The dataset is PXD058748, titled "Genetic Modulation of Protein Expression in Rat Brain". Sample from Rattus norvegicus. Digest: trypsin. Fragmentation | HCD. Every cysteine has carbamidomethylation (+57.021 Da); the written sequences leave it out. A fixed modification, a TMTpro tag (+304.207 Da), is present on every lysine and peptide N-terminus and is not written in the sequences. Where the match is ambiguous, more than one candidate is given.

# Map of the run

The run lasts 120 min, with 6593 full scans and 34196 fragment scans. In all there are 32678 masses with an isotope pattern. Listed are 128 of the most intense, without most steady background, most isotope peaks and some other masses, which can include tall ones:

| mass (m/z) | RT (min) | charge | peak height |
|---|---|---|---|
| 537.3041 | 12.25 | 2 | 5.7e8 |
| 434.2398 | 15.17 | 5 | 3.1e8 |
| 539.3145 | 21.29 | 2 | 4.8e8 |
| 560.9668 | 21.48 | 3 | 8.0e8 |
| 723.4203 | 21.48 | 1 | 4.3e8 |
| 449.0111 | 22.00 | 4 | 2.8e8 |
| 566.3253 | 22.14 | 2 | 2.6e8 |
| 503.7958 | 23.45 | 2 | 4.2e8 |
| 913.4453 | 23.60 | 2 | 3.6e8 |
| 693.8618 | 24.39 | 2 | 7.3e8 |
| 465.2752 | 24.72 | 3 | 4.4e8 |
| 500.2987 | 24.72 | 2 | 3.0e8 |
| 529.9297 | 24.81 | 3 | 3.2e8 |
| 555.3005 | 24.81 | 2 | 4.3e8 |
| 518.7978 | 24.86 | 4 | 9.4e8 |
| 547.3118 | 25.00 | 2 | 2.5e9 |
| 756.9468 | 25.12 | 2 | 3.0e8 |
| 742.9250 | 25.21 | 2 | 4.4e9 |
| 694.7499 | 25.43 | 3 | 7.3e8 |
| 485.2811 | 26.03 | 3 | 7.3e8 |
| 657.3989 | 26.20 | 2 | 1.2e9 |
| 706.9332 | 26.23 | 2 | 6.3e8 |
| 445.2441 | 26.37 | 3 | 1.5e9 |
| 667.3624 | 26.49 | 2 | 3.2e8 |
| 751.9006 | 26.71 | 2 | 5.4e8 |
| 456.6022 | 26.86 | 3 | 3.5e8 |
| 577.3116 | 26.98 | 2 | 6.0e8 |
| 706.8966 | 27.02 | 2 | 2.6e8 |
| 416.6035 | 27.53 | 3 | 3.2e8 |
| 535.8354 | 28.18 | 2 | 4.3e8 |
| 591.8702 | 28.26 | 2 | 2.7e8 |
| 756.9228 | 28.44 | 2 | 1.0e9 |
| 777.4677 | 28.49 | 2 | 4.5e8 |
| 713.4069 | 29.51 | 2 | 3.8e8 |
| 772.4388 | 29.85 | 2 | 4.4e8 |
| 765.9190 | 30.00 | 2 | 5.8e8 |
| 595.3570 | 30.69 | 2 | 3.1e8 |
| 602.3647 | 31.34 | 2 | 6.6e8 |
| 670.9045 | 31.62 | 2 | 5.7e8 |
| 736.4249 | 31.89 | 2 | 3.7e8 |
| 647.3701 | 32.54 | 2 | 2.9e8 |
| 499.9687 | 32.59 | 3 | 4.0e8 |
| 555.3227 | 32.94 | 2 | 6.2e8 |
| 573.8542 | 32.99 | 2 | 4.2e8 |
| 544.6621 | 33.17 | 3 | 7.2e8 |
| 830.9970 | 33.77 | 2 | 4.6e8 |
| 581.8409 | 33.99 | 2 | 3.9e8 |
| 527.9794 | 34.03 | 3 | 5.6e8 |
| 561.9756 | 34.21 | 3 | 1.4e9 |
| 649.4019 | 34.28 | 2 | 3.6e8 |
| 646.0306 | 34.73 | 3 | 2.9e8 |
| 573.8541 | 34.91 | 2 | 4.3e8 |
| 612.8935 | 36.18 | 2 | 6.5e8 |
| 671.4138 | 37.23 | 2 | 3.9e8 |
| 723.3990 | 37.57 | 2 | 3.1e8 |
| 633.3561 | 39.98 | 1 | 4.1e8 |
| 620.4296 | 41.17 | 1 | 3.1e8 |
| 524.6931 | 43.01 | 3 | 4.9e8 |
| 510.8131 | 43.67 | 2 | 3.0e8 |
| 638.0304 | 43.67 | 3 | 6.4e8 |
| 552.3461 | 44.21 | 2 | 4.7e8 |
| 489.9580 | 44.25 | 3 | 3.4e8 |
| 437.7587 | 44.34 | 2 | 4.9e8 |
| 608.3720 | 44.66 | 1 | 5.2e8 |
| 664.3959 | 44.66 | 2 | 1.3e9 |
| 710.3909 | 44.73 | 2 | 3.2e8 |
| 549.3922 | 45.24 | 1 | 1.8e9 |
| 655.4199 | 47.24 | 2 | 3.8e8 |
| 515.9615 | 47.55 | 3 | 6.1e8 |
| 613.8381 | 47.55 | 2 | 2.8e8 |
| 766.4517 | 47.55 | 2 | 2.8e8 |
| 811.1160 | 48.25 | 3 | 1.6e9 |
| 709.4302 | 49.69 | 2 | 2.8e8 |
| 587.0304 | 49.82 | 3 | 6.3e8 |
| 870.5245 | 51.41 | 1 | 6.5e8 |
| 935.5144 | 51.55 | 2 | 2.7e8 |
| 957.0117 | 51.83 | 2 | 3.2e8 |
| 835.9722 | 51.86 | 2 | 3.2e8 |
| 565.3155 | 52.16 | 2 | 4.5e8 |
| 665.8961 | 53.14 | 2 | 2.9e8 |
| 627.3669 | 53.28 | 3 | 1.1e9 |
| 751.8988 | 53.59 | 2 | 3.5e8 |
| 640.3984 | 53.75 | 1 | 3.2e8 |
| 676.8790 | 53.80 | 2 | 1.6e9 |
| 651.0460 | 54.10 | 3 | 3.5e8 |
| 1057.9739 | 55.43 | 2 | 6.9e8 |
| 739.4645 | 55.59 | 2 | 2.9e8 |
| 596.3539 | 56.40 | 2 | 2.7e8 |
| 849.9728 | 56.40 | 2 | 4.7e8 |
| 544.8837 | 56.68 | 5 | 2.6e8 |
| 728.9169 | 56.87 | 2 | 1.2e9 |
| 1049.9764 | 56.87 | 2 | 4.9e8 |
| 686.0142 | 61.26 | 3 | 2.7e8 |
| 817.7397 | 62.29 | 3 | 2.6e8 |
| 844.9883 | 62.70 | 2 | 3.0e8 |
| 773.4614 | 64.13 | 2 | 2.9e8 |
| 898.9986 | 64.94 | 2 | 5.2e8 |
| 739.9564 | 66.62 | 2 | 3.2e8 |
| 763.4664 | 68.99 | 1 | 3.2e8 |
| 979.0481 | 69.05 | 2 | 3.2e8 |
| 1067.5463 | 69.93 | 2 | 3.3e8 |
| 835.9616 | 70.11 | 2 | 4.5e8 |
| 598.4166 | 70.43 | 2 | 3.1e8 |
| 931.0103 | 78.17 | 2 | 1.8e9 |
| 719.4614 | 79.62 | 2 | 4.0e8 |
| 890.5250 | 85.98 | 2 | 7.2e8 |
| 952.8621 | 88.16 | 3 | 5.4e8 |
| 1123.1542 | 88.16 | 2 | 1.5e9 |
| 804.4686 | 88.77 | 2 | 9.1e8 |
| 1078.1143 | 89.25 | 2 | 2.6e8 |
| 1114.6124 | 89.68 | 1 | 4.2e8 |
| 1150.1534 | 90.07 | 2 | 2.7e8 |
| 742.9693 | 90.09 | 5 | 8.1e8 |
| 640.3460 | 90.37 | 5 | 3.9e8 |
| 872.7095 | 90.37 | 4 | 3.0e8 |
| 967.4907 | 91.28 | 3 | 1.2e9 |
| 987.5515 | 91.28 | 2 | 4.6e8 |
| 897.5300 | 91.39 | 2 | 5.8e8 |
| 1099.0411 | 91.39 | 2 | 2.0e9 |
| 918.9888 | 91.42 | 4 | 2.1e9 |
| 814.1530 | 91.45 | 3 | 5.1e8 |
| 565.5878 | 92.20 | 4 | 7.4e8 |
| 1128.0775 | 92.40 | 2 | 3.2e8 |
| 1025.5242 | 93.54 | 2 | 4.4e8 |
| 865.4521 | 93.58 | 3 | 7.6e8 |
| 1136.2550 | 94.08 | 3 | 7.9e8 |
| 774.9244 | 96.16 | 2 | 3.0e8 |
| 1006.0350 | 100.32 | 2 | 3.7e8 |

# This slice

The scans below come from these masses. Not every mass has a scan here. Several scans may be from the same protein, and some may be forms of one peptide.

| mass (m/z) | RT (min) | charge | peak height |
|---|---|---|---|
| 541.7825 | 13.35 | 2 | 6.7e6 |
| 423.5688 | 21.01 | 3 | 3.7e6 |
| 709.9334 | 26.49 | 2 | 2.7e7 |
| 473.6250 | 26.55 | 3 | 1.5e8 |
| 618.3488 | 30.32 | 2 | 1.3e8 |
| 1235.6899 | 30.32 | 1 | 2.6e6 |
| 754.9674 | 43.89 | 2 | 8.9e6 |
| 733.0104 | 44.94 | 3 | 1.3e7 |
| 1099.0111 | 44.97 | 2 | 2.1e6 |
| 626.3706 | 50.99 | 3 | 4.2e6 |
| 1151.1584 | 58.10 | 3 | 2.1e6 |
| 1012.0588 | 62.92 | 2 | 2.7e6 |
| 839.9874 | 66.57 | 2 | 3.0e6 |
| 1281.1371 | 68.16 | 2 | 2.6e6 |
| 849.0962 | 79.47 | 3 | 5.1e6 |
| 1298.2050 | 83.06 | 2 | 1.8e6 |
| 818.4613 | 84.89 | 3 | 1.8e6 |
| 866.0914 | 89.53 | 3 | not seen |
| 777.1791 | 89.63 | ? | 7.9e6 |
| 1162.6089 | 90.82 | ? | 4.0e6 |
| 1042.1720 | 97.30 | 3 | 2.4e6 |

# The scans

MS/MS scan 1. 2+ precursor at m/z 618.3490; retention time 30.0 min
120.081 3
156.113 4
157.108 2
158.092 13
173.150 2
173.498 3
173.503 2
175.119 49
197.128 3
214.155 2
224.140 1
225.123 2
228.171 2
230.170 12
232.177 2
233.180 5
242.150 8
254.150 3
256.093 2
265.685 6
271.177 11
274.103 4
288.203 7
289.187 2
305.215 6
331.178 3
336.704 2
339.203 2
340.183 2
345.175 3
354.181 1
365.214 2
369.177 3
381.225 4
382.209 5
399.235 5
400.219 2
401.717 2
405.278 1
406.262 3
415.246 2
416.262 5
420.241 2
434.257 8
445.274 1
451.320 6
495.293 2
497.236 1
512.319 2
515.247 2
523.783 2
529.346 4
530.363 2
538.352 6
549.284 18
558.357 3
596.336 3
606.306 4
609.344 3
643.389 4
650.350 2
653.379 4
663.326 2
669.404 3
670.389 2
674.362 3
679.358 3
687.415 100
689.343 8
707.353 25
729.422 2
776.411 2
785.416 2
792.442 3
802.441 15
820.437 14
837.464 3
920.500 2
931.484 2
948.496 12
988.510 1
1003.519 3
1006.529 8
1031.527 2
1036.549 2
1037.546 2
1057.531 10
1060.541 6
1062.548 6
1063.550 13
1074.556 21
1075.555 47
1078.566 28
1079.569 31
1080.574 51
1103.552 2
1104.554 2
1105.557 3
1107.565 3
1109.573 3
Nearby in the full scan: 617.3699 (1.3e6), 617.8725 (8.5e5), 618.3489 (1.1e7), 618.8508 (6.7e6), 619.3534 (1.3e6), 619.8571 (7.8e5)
Best candidate: EDGTLQLR, probability 99%
Source protein: Contactin-associated protein 1 (Cntnap1, P97846)
Peaks accounted for: 687.415: y6; 175.119: y1; 707.353: b4; 549.284: b2; 802.441: y7; 820.437: b5; 158.092: y1-NH3; 948.496: b6; 271.177: y2-NH3; 434.257: b1; 689.343: b4-H2O; 242.150: LQ internal; 288.203: y2; 305.215: cleaved tag; 416.262: y3; 399.235: y3-NH3; 529.346: y4; 606.306: b3; 274.103: DGT internal; 679.358: a4; 609.344: precursor-H2O++; 406.262: a1; 669.404: y6-H2O; 792.442: a5; 785.416: y7-NH3; 400.219: GTLQ internal; 157.108: y1-H2O; 670.389: y6-NH3; 256.093: DGT-H2O internal; 214.155: LQ-CO internal; 512.319: y4-NH3; 920.500: a6

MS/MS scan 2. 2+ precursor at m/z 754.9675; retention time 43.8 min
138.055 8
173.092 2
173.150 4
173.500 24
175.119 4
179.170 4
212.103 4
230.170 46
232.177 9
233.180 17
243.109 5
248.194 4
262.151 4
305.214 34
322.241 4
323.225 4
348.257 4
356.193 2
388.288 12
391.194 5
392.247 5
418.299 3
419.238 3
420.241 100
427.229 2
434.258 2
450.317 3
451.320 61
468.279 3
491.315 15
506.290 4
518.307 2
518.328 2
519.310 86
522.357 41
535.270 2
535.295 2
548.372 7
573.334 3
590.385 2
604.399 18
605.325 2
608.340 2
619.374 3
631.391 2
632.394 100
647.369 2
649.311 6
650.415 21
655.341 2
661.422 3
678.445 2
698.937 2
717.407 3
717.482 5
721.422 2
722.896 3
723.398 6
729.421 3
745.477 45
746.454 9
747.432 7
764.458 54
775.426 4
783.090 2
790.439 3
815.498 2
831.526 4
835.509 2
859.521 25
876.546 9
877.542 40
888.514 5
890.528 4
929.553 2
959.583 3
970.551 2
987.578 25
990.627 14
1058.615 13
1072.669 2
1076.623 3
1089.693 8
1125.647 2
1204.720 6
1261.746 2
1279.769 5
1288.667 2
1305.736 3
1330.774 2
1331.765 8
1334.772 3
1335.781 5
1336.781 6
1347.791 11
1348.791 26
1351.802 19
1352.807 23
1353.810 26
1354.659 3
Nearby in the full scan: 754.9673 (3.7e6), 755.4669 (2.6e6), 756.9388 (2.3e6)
Best candidate: DVIINQAK, probability 99%
Source protein: Echinoderm microtubule-associated protein-like 4 (Eml4, A0A0G2K2Z0)
Peaks accounted for: 632.394: b3; 420.241: b1; 519.310: b2; 451.320: y1; 764.458: y4; 745.477: b4; 522.357: y2; 877.542: y5; 305.214: cleaved tag; 987.578: b6; 859.521: b5; 650.415: y3; 604.399: a3; 491.315: a2; 990.627: y6; 1058.615: b7; 746.454: precursor-NH3++; 1089.693: y7; 747.432: y4-NH3; 717.482: a4; 392.247: a1; 243.109: NQ internal; 831.526: a5; 959.583: a6; 970.551: b6-NH3; 427.229: INQA internal; 356.193: INQ internal; 1072.669: y7-NH3

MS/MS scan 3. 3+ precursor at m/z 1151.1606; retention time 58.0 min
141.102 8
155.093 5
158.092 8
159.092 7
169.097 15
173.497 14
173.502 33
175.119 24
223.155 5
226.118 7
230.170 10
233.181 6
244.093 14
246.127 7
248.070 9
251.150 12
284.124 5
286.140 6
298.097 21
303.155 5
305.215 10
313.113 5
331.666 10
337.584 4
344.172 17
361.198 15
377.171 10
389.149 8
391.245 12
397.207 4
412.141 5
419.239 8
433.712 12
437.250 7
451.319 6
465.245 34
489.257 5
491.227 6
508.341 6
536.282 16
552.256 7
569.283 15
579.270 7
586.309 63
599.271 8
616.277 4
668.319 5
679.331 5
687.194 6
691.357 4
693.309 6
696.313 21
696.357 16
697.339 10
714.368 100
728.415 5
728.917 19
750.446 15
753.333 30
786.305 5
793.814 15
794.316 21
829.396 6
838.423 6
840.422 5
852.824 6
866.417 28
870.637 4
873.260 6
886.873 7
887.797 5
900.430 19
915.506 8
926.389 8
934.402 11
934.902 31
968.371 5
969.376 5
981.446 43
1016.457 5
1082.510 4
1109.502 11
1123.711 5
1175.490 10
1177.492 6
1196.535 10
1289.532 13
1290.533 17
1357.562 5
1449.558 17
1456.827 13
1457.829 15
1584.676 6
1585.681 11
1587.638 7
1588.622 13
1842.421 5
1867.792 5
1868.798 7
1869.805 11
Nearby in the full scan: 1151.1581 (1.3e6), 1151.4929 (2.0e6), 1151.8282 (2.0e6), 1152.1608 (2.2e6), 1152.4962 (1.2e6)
Best candidate: CACGLDQSCIDPALHCNCDADQPQWR, probability 99%
Source protein: Contactin-associated protein 1 (Cntnap1, P97846)
Peaks accounted for: 714.368: y5; 586.309: y4; 981.446: b6; 465.245: b1; 753.333: b4; 866.417: b5; 175.119: y1; 794.316: y12++ isotope; 298.097: HC internal; 696.313: b3; 900.430: y7; 1290.533: y10 isotope; 1449.558: y11; 344.172: y2-NH3; 536.282: b2; 569.283: y4-NH3; 169.097: PA internal; 793.814: y12++; 361.198: y2; 244.093: DQ internal; 1289.532: y10; 251.150: LH internal; 1869.805: y15 2nd isotope; 1109.502: b7; 934.402: y15++; 1585.681: b11 isotope; 1175.490: y9; 305.215: cleaved tag; 1196.535: b8; 697.339: y5-NH3; 248.070: SC internal; 158.092: y1-NH3; 389.149: CID internal; 419.239: PALH internal; 141.102: PA-CO internal; 579.270: PALHC internal; 1868.798: y15 isotope; 226.118: QP internal; 437.250: a1; 159.092: Imm-W; 838.423: a5; 1584.676: b11; 693.309: PALHCN internal; 829.396: y6; 286.140: GLD internal; 668.319: a3; 1867.792: y15; 223.155: LH-CO internal; 412.141: HCN internal; 489.257: y3; 284.124: DPA internal; 397.207: IDPA internal

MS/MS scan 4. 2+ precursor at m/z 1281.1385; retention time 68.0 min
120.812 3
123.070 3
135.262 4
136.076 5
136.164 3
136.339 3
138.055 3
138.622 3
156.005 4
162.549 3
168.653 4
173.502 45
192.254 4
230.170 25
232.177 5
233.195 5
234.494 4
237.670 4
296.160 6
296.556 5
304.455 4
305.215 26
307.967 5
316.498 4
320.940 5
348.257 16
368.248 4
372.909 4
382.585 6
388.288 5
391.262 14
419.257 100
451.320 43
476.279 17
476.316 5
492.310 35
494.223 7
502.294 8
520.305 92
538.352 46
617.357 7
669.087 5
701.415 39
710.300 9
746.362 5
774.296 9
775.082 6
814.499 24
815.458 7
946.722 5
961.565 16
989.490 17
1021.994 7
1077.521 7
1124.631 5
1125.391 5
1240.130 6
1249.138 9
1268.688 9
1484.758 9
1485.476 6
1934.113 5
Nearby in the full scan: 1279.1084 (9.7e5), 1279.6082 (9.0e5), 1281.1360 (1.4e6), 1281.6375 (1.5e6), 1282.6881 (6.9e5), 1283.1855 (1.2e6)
Best candidate: NTPPTM(+15.99)DTDGSYFLYSK, probability 99%
Source protein: Ig gamma-2A chain C region (Igg-2a, P20760) (or a close relative)
Peaks accounted for: 419.257: b1; 520.305: b2; 538.352: y2; 451.320: y1; 701.415: y3; 492.310: a2; 305.215: cleaved tag; 814.499: y4; 961.565: y5; 391.262: a1; 1249.138: precursor-CH4SO++; 1484.758: y10; 1268.688: y8; 502.294: b2-H2O; 617.357: b3; 815.458: b5; 1077.521: b7; 296.160: TPP internal; 1124.631: y6; 136.076: Imm-Y

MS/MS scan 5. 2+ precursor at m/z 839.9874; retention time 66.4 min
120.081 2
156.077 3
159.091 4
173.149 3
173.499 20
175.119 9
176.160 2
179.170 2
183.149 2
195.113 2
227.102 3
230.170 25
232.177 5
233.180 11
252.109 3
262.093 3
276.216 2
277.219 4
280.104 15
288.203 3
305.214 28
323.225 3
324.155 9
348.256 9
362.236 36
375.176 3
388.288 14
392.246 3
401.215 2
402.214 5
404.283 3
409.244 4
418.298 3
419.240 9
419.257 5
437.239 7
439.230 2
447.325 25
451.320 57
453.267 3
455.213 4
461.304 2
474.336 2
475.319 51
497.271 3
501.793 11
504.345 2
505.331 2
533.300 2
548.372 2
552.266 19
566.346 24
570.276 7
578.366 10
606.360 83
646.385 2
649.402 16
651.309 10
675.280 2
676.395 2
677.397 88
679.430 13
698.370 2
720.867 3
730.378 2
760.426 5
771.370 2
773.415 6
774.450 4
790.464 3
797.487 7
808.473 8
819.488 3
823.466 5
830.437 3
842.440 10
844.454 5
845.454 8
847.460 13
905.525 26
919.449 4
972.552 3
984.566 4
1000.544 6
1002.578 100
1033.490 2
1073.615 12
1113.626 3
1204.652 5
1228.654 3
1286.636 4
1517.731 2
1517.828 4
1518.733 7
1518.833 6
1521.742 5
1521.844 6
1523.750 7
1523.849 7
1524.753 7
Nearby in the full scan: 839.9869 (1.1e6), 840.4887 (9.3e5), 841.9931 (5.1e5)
Best candidate: GIMAPPEIDK, probability 99%
Source protein: CRACD like (Cracdl, A0A8I6AQQ3)
Peaks accounted for: 1002.578: y6; 677.397: b4; 606.360: b3; 451.320: y1; 475.319: b2; 362.236: b1; 305.214: cleaved tag; 905.525: y5; 447.325: a2; 566.346: y2; 552.266: PPEID internal; 649.402: a4; 679.430: y3; 1073.615: y7; 501.793: y6++; 578.366: a3; 324.155: PPE internal; 808.473: y4; 437.239: PPEI internal; 1000.544: b7; 1204.652: y8; 984.566: y6-H2O; 455.213: PEID internal; 774.450: b5; 453.267: y5++; 790.464: y4-H2O; 1228.654: b9; 1113.626: b8; 227.102: PE internal; 972.552: a7; 195.113: PP internal

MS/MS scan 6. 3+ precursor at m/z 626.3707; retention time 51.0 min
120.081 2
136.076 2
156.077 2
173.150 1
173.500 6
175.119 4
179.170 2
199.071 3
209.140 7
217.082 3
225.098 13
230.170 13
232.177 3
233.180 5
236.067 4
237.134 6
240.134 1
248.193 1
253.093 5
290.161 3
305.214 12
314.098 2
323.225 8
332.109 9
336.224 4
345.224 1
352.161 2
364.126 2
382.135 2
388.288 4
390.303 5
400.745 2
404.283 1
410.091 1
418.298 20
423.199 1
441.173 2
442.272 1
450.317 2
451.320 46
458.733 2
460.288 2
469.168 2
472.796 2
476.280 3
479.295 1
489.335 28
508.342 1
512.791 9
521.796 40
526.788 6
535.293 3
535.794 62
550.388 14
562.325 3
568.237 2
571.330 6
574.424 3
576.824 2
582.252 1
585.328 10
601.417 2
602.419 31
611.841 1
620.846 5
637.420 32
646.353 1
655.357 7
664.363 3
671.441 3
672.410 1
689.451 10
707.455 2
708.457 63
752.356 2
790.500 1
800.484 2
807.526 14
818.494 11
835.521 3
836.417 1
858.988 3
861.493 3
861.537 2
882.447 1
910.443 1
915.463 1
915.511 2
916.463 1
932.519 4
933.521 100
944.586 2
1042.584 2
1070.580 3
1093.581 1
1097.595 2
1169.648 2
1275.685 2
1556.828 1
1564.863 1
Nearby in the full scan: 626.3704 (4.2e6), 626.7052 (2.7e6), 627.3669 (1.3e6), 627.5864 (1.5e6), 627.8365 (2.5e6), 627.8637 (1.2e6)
Best candidate: LAISEDHVASVK, probability 99%
Source protein: Echinoderm microtubule-associated protein-like 4 (Eml4, A0A0G2K2Z0)
Peaks accounted for: 933.521: b6; 708.457: y4; 535.794: b7++; 451.320: y1; 521.796: y7-NH3++; 637.420: y3; 602.419: b3; 489.335: b2; 418.298: b1; 807.526: y5; 550.388: y2; 225.098: DH-CO internal; 305.214: cleaved tag; 818.494: b5; 585.328: b8++; 689.451: b4; 332.109: SED internal; 655.357: b10-H2O++; 209.140: HV-CO internal; 526.788: b7-H2O++; 237.134: HV internal; 253.093: DH internal; 620.846: b9++; 390.303: a1; 574.424: a3; 217.082: SE internal; 671.441: b4-H2O; 1070.580: b7; 199.071: SE-H2O internal; 664.363: b10++; 800.484: b5-H2O; 352.161: DHV internal; 382.135: EDH internal; 944.586: y6; 314.098: SED-H2O internal; 469.168: SEDH internal; 472.796: y6++; 1042.584: y7-NH3; 915.511: b6-H2O; 1169.648: b8; 1275.685: y9; 364.126: EDH-H2O internal; 790.500: y5-NH3; 423.199: DHVA internal; 611.841: b9-H2O++

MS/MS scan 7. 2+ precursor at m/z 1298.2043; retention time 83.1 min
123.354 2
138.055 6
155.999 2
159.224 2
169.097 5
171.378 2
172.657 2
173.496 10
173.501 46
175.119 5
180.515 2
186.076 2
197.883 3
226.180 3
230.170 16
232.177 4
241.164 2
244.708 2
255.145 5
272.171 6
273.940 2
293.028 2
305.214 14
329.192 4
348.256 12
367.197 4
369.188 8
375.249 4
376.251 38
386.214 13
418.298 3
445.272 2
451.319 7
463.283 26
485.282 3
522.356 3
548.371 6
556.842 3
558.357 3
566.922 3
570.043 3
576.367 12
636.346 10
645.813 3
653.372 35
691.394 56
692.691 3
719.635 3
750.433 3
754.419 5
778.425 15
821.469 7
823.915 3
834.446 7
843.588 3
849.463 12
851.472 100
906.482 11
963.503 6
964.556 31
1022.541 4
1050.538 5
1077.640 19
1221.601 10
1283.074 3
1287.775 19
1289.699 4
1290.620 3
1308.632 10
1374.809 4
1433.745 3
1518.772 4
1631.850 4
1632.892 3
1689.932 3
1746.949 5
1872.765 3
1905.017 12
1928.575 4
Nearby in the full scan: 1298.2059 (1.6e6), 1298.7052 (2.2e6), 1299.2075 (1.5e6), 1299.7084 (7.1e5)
Best candidate: ASLDSAGGSGNSPILLPTPAVGGPR, probability 99%
Source protein: Rhotekin (Rtkn, Q6V7V2)
Peaks accounted for: 851.472: y9; 691.394: b4; 376.251: b1; 653.372: y7; 964.556: y10; 463.283: b2; 1287.775: y13; 1077.640: y11; 778.425: b5; 305.214: cleaved tag; 386.214: y4; 576.367: b3; 849.463: b6; 1905.017: y21; 348.256: a1; 906.482: b7; 1308.632: b12; 636.346: y7-NH3; 1221.601: b11; 369.188: y4-NH3; 834.446: y9-NH3; 821.469: a6; 963.503: b8; 548.371: a3; 272.171: y2; 1746.949: y19; 175.119: y1; 1050.538: b9; 754.419: y8; 255.145: y2-NH3; 169.097: PA internal; 329.192: y3; 1518.772: b14; 1022.541: a9; 1374.809: y14; 367.197: PTPA internal; 1631.850: b15; 1289.699: precursor-NH3++; 558.357: b3-H2O; 1290.620: b12-H2O; 485.282: y5; 750.433: a5; 1632.892: y17; 1689.932: y18; 445.272: b2-H2O

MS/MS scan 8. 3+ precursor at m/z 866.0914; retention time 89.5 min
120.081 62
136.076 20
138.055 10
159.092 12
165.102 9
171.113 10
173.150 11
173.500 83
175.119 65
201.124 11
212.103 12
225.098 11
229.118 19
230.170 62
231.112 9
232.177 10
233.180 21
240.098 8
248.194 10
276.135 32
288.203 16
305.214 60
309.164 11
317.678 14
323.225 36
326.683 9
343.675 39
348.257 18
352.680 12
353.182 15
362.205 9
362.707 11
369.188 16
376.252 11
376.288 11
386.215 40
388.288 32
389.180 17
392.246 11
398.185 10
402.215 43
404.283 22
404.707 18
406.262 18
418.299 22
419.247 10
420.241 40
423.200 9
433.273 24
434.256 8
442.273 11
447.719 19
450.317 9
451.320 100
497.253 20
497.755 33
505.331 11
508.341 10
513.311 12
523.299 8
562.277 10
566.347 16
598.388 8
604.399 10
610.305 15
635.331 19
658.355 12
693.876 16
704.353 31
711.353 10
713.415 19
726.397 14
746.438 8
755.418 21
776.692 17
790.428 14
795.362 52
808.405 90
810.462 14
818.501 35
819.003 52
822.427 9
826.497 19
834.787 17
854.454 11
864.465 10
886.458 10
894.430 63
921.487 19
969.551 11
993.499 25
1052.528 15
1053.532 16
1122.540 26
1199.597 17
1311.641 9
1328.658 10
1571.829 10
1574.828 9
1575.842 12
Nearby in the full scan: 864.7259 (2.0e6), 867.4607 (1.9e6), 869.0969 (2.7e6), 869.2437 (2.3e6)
Best candidate: DNTCVVEFQFMLPTSHPNR, probability 99%
Source protein: Acetyl-CoA carboxylase 1 (Acaca, P11497)
Peaks accounted for: 808.405: y7; 175.119: y1; 894.430: b5; 120.081: Imm-F; 305.214: cleaved tag; 795.362: b4; 420.241: b1; 386.215: y3; 1122.540: b7; 993.499: b6; 635.331: b3; 921.487: y8; 404.707: y7++; 1199.597: y10; 369.188: y3-NH3; 1053.532: y9 isotope; 610.305: y5; 1052.528: y9; 392.246: a1; 711.353: y6; 423.200: FQF internal

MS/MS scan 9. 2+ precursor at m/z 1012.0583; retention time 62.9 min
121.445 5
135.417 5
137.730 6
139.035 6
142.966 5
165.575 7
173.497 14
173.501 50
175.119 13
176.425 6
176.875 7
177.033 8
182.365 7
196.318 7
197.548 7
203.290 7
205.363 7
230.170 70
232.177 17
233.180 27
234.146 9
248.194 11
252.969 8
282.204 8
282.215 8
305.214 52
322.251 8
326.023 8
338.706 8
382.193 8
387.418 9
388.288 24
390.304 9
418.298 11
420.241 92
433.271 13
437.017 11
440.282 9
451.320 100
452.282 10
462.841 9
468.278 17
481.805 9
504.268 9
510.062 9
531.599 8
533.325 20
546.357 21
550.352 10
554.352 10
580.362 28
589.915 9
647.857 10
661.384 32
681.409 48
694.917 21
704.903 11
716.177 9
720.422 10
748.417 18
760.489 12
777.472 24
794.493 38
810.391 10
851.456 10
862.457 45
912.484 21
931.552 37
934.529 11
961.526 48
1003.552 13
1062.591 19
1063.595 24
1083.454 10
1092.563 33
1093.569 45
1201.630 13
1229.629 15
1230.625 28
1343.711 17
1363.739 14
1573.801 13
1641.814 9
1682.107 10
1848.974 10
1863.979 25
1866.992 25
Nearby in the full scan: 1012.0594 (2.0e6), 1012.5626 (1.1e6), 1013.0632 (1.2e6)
Best candidate: DLQSNVMHLTEK, probability 99%
Source protein: ATP-dependent 6-phosphofructokinase, platelet type (Pfkp, P47860)
Peaks accounted for: 451.320: y1; 420.241: b1; 305.214: cleaved tag; 681.409: y3; 961.526: b6; 862.457: b5; 794.493: y4; 931.552: y5; 1092.563: b7; 661.384: b3; 580.362: y2; 1063.595: y6 isotope; 777.472: y4-NH3; 533.325: b2; 1062.591: y6; 748.417: b4; 1229.629: b8; 1003.552: precursor-NH3++; 1201.630: a8; 720.422: a4; 382.193: MHL internal

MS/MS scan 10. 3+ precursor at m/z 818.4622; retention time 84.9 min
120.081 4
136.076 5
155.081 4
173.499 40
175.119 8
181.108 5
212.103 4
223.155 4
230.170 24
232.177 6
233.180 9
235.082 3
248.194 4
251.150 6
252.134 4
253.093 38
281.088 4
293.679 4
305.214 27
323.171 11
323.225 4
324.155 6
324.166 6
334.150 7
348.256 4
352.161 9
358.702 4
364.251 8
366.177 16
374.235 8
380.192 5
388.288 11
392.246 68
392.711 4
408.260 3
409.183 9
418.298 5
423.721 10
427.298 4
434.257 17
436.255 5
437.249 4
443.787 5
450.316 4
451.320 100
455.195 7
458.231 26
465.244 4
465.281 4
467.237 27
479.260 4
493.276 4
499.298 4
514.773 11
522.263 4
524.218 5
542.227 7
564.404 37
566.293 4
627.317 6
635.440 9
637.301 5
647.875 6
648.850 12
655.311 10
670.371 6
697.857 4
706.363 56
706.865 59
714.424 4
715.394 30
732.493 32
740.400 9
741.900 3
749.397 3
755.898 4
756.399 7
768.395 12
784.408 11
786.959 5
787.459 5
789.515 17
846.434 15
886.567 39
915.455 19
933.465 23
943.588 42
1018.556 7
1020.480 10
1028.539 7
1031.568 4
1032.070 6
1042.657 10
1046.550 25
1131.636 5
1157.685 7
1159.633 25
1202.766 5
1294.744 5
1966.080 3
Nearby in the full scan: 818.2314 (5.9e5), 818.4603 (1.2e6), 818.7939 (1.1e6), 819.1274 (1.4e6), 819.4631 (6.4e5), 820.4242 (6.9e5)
Best candidate: SPPEMSLLHDVGPGPAIK, probability 99%
Source protein: CRACD like (Cracdl, A0A8I6AQQ3)
Peaks accounted for: 451.320: y1; 392.246: b1; 706.865: b10++ isotope; 706.363: b10++; 943.588: y7; 886.567: y6; 253.093: HD internal; 564.404: y2; 732.493: y4; 715.394: b4; 305.214: cleaved tag; 1046.550: b7; 1159.633: b8; 933.465: b6; 915.455: b6-H2O; 789.515: y5; 366.177: LHD internal; 846.434: b5; 648.850: b9++; 323.171: PGPA internal; 784.408: b12++; 655.311: PPEMSL internal; 1042.657: y8; 409.183: HDVG internal; 635.440: y3; 352.161: HDV internal; 364.251: a1; 455.195: PPEM internal; 756.399: b11++ isotope; 542.227: PPEMS internal; 1028.539: b7-H2O; 1018.556: a7; 1157.685: y9; 647.875: y10++; 251.150: LH internal; 324.155: PPE internal; 1032.070: y17++ isotope; 1294.744: y10; 443.787: y6++; 436.255: PGPAI internal; 1131.636: a8; 755.898: b11++; 212.103: GPG internal; 155.081: GP internal; 223.155: LH-CO internal; 479.260: LLHD internal; 465.244: LHDV internal; 252.134: PGP internal; 1031.568: y17++

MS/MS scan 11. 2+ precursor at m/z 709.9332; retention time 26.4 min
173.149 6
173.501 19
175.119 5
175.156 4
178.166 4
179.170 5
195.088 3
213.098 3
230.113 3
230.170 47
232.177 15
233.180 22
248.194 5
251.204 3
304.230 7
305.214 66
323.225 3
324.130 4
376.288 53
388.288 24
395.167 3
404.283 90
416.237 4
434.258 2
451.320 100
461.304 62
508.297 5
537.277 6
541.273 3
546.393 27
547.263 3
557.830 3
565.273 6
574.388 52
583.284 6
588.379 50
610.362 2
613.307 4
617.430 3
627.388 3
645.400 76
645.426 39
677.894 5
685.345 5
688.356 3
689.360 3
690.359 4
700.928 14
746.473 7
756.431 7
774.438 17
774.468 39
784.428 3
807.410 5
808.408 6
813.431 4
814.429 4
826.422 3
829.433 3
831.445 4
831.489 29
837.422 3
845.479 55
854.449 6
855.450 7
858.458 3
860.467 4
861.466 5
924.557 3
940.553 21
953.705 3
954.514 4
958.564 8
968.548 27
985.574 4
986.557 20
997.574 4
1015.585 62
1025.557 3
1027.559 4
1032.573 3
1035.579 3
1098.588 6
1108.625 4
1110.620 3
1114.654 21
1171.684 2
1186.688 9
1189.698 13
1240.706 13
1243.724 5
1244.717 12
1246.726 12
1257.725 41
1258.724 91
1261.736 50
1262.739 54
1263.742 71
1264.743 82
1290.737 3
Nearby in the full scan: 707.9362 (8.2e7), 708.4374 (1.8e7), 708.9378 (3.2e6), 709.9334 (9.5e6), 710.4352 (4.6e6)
Best candidate: VGIAEGHK, probability 99%
Source protein: ATP-dependent 6-phosphofructokinase, platelet type (Pfkp, P47860)
Peaks accounted for: 451.320: y1; 404.283: b1; 645.400: y3; 305.214: cleaved tag; 461.304: b2; 1015.585: y7; 845.479: y5; 376.288: a1; 574.388: b3; 588.379: y2; 774.468: b5; 645.426: b4; 831.489: b6; 968.548: b7; 546.393: a3; 940.553: y6-H2O; 774.438: y4; 700.928: precursor-H2O++; 958.564: y6; 756.431: y4-H2O; 746.473: a5; 508.297: y7++; 324.130: EGH internal; 997.574: y7-H2O; 617.430: a4; 195.088: GH internal; 627.388: y3-H2O; 395.167: AEGH internal

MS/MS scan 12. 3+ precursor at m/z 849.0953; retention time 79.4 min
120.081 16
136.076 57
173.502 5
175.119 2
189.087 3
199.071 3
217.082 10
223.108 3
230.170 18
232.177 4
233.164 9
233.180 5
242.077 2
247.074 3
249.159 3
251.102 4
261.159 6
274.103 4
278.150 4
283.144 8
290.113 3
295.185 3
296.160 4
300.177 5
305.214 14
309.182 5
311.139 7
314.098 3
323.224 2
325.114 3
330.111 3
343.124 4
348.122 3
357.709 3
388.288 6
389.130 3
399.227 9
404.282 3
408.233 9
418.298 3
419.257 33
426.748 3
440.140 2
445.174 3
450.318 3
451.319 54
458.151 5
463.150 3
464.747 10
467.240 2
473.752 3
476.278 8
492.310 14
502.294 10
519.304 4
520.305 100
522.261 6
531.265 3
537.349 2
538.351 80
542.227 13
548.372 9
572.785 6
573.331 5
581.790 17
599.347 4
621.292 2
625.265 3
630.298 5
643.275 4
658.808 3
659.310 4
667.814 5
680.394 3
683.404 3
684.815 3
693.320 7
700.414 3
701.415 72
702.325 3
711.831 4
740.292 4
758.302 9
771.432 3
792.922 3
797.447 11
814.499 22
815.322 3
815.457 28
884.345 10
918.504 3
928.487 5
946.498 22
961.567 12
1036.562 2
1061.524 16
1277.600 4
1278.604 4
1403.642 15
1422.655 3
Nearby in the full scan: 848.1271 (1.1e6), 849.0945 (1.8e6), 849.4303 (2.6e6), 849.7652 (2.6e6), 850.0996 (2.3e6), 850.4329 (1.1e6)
Against scan 4, this peptide measures about 16.00 Da lighter. The peaks in common include that scan's b1, b2, b5, y1, y2, y3, y4 and y5. Moved by the same mass: that scan's b7 to 1061.524.
Best candidate: NTPPTMDTDGSYFLYSK, probability 99%
Source protein: Ig gamma-2A chain C region (Igg-2a, P20760) (or a close relative)
Peaks accounted for: 520.305: b2; 538.351: y2; 701.415: y3; 136.076: Imm-Y; 451.319: y1; 419.257: b1; 815.457: b5; 814.499: y4; 946.498: b6; 1061.524: b7; 120.081: Imm-F; 1403.642: b11-H2O; 492.310: a2; 305.214: cleaved tag; 542.227: PPTMD internal; 961.567: y5; 797.447: b5-H2O; 502.294: b2-H2O; 217.082: DT internal; 233.164: FL-CO internal; 283.144: YF-CO internal; 311.139: YF internal; 261.159: FL internal; 928.487: b6-H2O; 599.347: b3-H2O; 643.275: PPTMDT internal; 251.102: SY internal; 1278.604: b9 isotope; 296.160: TPP internal; 278.150: TPP-H2O internal; 274.103: TDG internal; 1277.600: b9; 247.074: MD internal; 223.108: SY-CO internal; 683.404: y3-H2O; 189.087: DT-CO internal; 445.174: PTMD internal; 199.071: DT-H2O internal; 918.504: a6; 389.130: DTDG internal; 348.122: TMD internal; 330.111: TMD-H2O internal; 463.150: MDTD internal

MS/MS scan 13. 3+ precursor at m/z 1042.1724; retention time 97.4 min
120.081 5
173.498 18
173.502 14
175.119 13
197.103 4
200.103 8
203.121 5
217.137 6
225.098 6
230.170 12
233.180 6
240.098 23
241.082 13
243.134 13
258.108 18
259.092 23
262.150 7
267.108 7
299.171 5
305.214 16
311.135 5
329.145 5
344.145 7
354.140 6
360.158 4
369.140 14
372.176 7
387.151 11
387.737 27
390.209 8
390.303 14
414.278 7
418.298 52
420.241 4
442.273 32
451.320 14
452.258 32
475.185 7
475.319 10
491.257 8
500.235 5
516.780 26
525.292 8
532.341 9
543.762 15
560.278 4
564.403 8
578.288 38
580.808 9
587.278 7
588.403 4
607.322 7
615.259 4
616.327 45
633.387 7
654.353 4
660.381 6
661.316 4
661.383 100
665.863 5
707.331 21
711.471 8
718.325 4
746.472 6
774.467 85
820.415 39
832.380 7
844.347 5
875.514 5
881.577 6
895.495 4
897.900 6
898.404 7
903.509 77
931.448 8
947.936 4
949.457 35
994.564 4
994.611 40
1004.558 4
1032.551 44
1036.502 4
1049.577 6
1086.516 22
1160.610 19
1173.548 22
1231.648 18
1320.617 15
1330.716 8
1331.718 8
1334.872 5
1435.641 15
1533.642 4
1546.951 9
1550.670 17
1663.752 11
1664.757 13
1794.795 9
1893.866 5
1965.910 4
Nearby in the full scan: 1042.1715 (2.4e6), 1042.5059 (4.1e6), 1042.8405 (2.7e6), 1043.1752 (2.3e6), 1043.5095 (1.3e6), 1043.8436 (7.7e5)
Best candidate: IGGELEEQAVMLDDFSHELESTQSR, probability 99%
Source protein: Syntaxin-6 (Stx6, Q63635)
Peaks accounted for: 661.383: b4; 774.467: b5; 903.509: b6; 418.298: b1; 1032.551: b7; 820.415: y7; 578.288: y5; 949.457: y8; 240.098: EQ-H2O internal; 259.092: EE internal; 1086.516: y9; 1173.548: y10; 707.331: y6; 1160.610: b8; 258.108: EQ internal; 1231.648: b9; 1550.670: y13; 305.214: cleaved tag; 1320.617: y11; 543.762: y9++; 1435.641: y12; 390.303: a1; 369.140: EEQ-H2O internal; 1664.757: y14 isotope; 243.134: EL internal; 175.119: y1; 241.082: EE-H2O internal; 1663.752: y14; 387.151: EEQ internal; 475.319: b2; 532.341: b3; 1794.795: y15; 1331.718: b10 isotope; 1330.716: b10; 200.103: QA internal; 390.209: y3; 491.257: y4; 931.448: y8-H2O; 267.108: HE internal; 633.387: a4; 344.145: LDD internal; 587.278: y10++; 898.404: y15++ isotope; 262.150: y2; 475.185: MLDD internal; 372.176: ELE internal; 832.380: y14++; 225.098: SH internal; 354.140: SHE internal; 897.900: y15++; 746.472: a5; 120.081: Imm-F; 299.171: QAV internal; 875.514: a6; 500.235: LEEQ internal; 1893.866: y16; 329.145: EQA internal; 311.135: EQA-H2O internal; 560.278: y5-H2O; 1036.502: precursor-NH3+++; 197.103: SH-CO internal; 718.325: y12++; 1004.558: a7; 360.158: MLD internal; 1533.642: y13-NH3

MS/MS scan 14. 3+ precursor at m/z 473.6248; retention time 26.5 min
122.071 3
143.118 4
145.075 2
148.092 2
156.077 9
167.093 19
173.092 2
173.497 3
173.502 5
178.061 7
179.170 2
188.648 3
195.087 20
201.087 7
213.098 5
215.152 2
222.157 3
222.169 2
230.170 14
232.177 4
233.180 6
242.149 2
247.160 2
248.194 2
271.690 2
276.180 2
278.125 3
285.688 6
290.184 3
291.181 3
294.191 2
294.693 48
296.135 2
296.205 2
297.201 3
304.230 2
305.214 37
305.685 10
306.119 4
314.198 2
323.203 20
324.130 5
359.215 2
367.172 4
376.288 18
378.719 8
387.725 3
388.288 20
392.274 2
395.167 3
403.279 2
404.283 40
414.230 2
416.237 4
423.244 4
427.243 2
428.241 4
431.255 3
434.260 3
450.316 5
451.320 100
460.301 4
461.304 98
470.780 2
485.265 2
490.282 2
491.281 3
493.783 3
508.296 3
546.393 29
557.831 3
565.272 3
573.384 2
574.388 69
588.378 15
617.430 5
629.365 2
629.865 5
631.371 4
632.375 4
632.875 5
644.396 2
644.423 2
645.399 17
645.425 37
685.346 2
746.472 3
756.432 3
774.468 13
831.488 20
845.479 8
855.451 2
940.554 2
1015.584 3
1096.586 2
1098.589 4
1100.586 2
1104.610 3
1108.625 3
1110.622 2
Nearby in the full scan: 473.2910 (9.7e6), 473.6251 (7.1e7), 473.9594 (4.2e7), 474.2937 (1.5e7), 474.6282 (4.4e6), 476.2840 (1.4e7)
The same neutral mass as scan 11, in a different charge state and at about the same time. Shared peaks include scan 11's b5, b6, y1, y2, y3, y5, y7 and y7++.
Best candidate: VGIAEGHK, probability 99%
Source protein: ATP-dependent 6-phosphofructokinase, platelet type (Pfkp, P47860)
Peaks accounted for: 451.320: y1; 461.304: b2; 574.388: b3; 294.693: y2++; 404.283: b1; 305.214: cleaved tag; 645.425: b4; 546.393: a3; 195.087: GH internal; 323.203: y3++; 831.488: b6; 167.093: GH-CO internal; 376.288: a1; 645.399: y3; 588.378: y2; 774.468: b5; 845.479: y5; 378.719: y4-H2O++; 201.087: AE internal; 324.130: EGH internal; 617.430: a4; 423.244: y5++; 306.119: EGH-H2O internal; 746.472: a5; 756.432: y4-H2O; 387.725: y4++; 395.167: AEGH internal; 508.296: y7++; 1015.584: y7; 470.780: y6-H2O++; 940.554: y6-H2O; 242.149: GIA internal; 173.092: AE-CO internal

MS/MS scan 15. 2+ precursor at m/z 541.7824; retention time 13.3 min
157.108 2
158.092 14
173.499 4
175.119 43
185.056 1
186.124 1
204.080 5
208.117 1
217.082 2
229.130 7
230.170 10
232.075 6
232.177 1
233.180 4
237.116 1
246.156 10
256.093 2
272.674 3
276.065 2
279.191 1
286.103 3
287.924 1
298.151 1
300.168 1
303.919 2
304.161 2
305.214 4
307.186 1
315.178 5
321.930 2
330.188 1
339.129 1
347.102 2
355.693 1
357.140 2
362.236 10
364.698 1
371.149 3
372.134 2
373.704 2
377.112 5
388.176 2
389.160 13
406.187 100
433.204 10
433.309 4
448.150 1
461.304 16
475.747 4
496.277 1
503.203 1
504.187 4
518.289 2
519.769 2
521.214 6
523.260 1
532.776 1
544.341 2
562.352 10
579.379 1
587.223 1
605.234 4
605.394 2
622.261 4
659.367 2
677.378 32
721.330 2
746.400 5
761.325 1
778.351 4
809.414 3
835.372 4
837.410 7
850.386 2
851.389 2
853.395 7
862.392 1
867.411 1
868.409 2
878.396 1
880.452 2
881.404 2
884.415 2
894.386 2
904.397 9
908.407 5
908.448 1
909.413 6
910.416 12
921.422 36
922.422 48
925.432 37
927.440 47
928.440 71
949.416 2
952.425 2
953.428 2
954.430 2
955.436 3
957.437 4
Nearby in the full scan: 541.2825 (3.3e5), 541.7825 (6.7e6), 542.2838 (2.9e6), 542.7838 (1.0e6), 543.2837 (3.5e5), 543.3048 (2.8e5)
Best candidate: GVTDCAR, probability 99%
Source protein: Mitochondrial glutamate carrier 2 (Slc25a18, Q505J6)
Peaks accounted for: 406.187: y3; 175.119: y1; 677.378: b4; 461.304: b2; 158.092: y1-NH3; 389.160: y3-NH3; 246.156: y2; 562.352: b3; 362.236: b1; 229.130: y2-NH3; 837.410: b5; 521.214: y4; 377.112: TDC internal; 305.214: cleaved tag; 433.309: a2; 622.261: y5; 605.234: y5-NH3; 504.187: y4-NH3; 809.414: a5; 721.330: y6; 157.108: y1-H2O; 544.341: b3-H2O; 347.102: DCA internal; 880.452: a6; 388.176: y3-H2O; 659.367: b4-H2O; 448.150: TDCA internal; 503.203: y4-H2O; 532.776: precursor-H2O++; 908.448: b6

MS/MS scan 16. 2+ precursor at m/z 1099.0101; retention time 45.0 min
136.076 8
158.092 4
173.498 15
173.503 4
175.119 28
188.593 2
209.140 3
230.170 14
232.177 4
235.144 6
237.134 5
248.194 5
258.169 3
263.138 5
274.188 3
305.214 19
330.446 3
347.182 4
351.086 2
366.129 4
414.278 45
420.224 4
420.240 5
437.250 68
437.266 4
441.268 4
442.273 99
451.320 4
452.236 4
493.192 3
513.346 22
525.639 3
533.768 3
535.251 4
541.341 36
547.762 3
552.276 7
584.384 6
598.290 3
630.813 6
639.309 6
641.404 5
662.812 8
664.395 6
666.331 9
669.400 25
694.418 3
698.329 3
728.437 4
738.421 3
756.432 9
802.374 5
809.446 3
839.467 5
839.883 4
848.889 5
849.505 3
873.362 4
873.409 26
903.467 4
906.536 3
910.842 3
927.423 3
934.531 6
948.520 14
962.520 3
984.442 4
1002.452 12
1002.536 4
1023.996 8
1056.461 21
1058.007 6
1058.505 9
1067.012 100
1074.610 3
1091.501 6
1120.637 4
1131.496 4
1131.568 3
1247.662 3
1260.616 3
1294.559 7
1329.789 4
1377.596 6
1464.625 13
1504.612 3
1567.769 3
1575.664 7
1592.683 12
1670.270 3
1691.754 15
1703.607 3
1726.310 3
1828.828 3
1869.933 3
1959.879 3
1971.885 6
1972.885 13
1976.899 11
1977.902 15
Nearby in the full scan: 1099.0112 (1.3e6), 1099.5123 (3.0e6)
Best candidate: HVQSM(+15.99)YEEAYSDYVR, probability 99%
Source protein: Tetraspanin-2 (Tspan2, Q9JJW1)
Peaks accounted for: 1067.012: precursor-CH4SO++; 442.273: b1; 437.250: y3; 414.278: a1; 541.341: b2; 175.119: y1; 873.409: y7; 669.400: b3; 513.346: a2; 305.214: cleaved tag; 1691.754: y14-CH4SO; 1464.625: y12-CH4SO; 1592.683: y13-CH4SO; 1002.452: y8; 756.432: b4; 136.076: Imm-Y; 662.812: b8++; 1294.559: y10; 552.276: y4; 1377.596: y11-CH4SO; 235.144: YV-CO internal; 639.309: y5; 263.138: YV internal; 802.374: y6; 641.404: a3; 839.467: b5-CH4SO; 728.437: a4; 158.092: y1-NH3; 1002.536: b6-CH4SO; 1131.496: y9; 420.224: y3-NH3; 535.251: y4-NH3; 984.442: y8-H2O; 366.129: YSD internal; 903.467: b5; 598.290: b7++; 274.188: y2; 493.192: YEEA internal; 1131.568: b7-CH4SO; 698.329: b9++; 1260.616: b8-CH4SO; 738.421: b4-H2O

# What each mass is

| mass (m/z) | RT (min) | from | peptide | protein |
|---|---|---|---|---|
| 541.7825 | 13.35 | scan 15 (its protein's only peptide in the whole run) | GVTDCAR | Slc25a18 (rests on one peptide) |
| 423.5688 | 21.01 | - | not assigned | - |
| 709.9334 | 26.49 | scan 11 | VGIAEGHK | Pfkp |
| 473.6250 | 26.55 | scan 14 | VGIAEGHK | Pfkp |
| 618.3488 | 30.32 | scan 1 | EDGTLQLR | Cntnap1 |
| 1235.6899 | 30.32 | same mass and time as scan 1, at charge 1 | EDGTLQLR | Cntnap1 |
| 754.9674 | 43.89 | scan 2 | DVIINQAK | Eml4 |
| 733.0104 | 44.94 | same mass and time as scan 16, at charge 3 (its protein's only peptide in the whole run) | HVQSM(+15.99)YEEAYSDYVR | Tspan2 (rests on one peptide) |
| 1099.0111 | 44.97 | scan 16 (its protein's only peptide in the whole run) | HVQSM(+15.99)YEEAYSDYVR | Tspan2 (rests on one peptide) |
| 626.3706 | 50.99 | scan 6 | LAISEDHVASVK | Eml4 |
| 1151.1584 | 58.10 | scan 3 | CACGLDQSCIDPALHCNCDADQPQWR | Cntnap1 |
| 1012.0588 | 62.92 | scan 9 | DLQSNVMHLTEK | Pfkp |
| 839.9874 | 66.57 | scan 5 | GIMAPPEIDK | Cracdl |
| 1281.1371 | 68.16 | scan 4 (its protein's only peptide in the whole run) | NTPPTM(+15.99)DTDGSYFLYSK | Igg-2a (or a close relative) (rests on one peptide) |
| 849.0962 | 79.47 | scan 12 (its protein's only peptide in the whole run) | NTPPTMDTDGSYFLYSK | Igg-2a (or a close relative) (rests on one peptide) |
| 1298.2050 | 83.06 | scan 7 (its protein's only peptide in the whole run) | ASLDSAGGSGNSPILLPTPAVGGPR | Rtkn (rests on one peptide) |
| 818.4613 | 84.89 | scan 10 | SPPEMSLLHDVGPGPAIK | Cracdl |
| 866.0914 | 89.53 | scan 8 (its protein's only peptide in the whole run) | DNTCVVEFQFMLPTSHPNR | Acaca (rests on one peptide) |
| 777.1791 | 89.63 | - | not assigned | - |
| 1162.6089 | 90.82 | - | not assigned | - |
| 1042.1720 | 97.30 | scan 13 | IGGELEEQAVMLDDFSHELESTQSR | Stx6 |

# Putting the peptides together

- Scans 1 and 3: 2 peptides of Contactin-associated protein 1 (Cntnap1, P97846). These scans cover residues 716-741 and 1115-1122 of its 1381 residues.
- Scans 2 and 6: 2 peptides of Echinoderm microtubule-associated protein-like 4 (Eml4, A0A0G2K2Z0). These scans cover residues 52-63 and 217-224 of its 979 residues.
- Scans 5 and 10: 2 peptides of CRACD like (Cracdl, A0A8I6AQQ3). These scans cover residues 189-206 and 608-617 of its 1160 residues.
- Scans 9, 11 and 14: 2 peptides of ATP-dependent 6-phosphofructokinase, platelet type (Pfkp, P47860). These scans cover residues 435-442 and 614-625 of its 788 residues.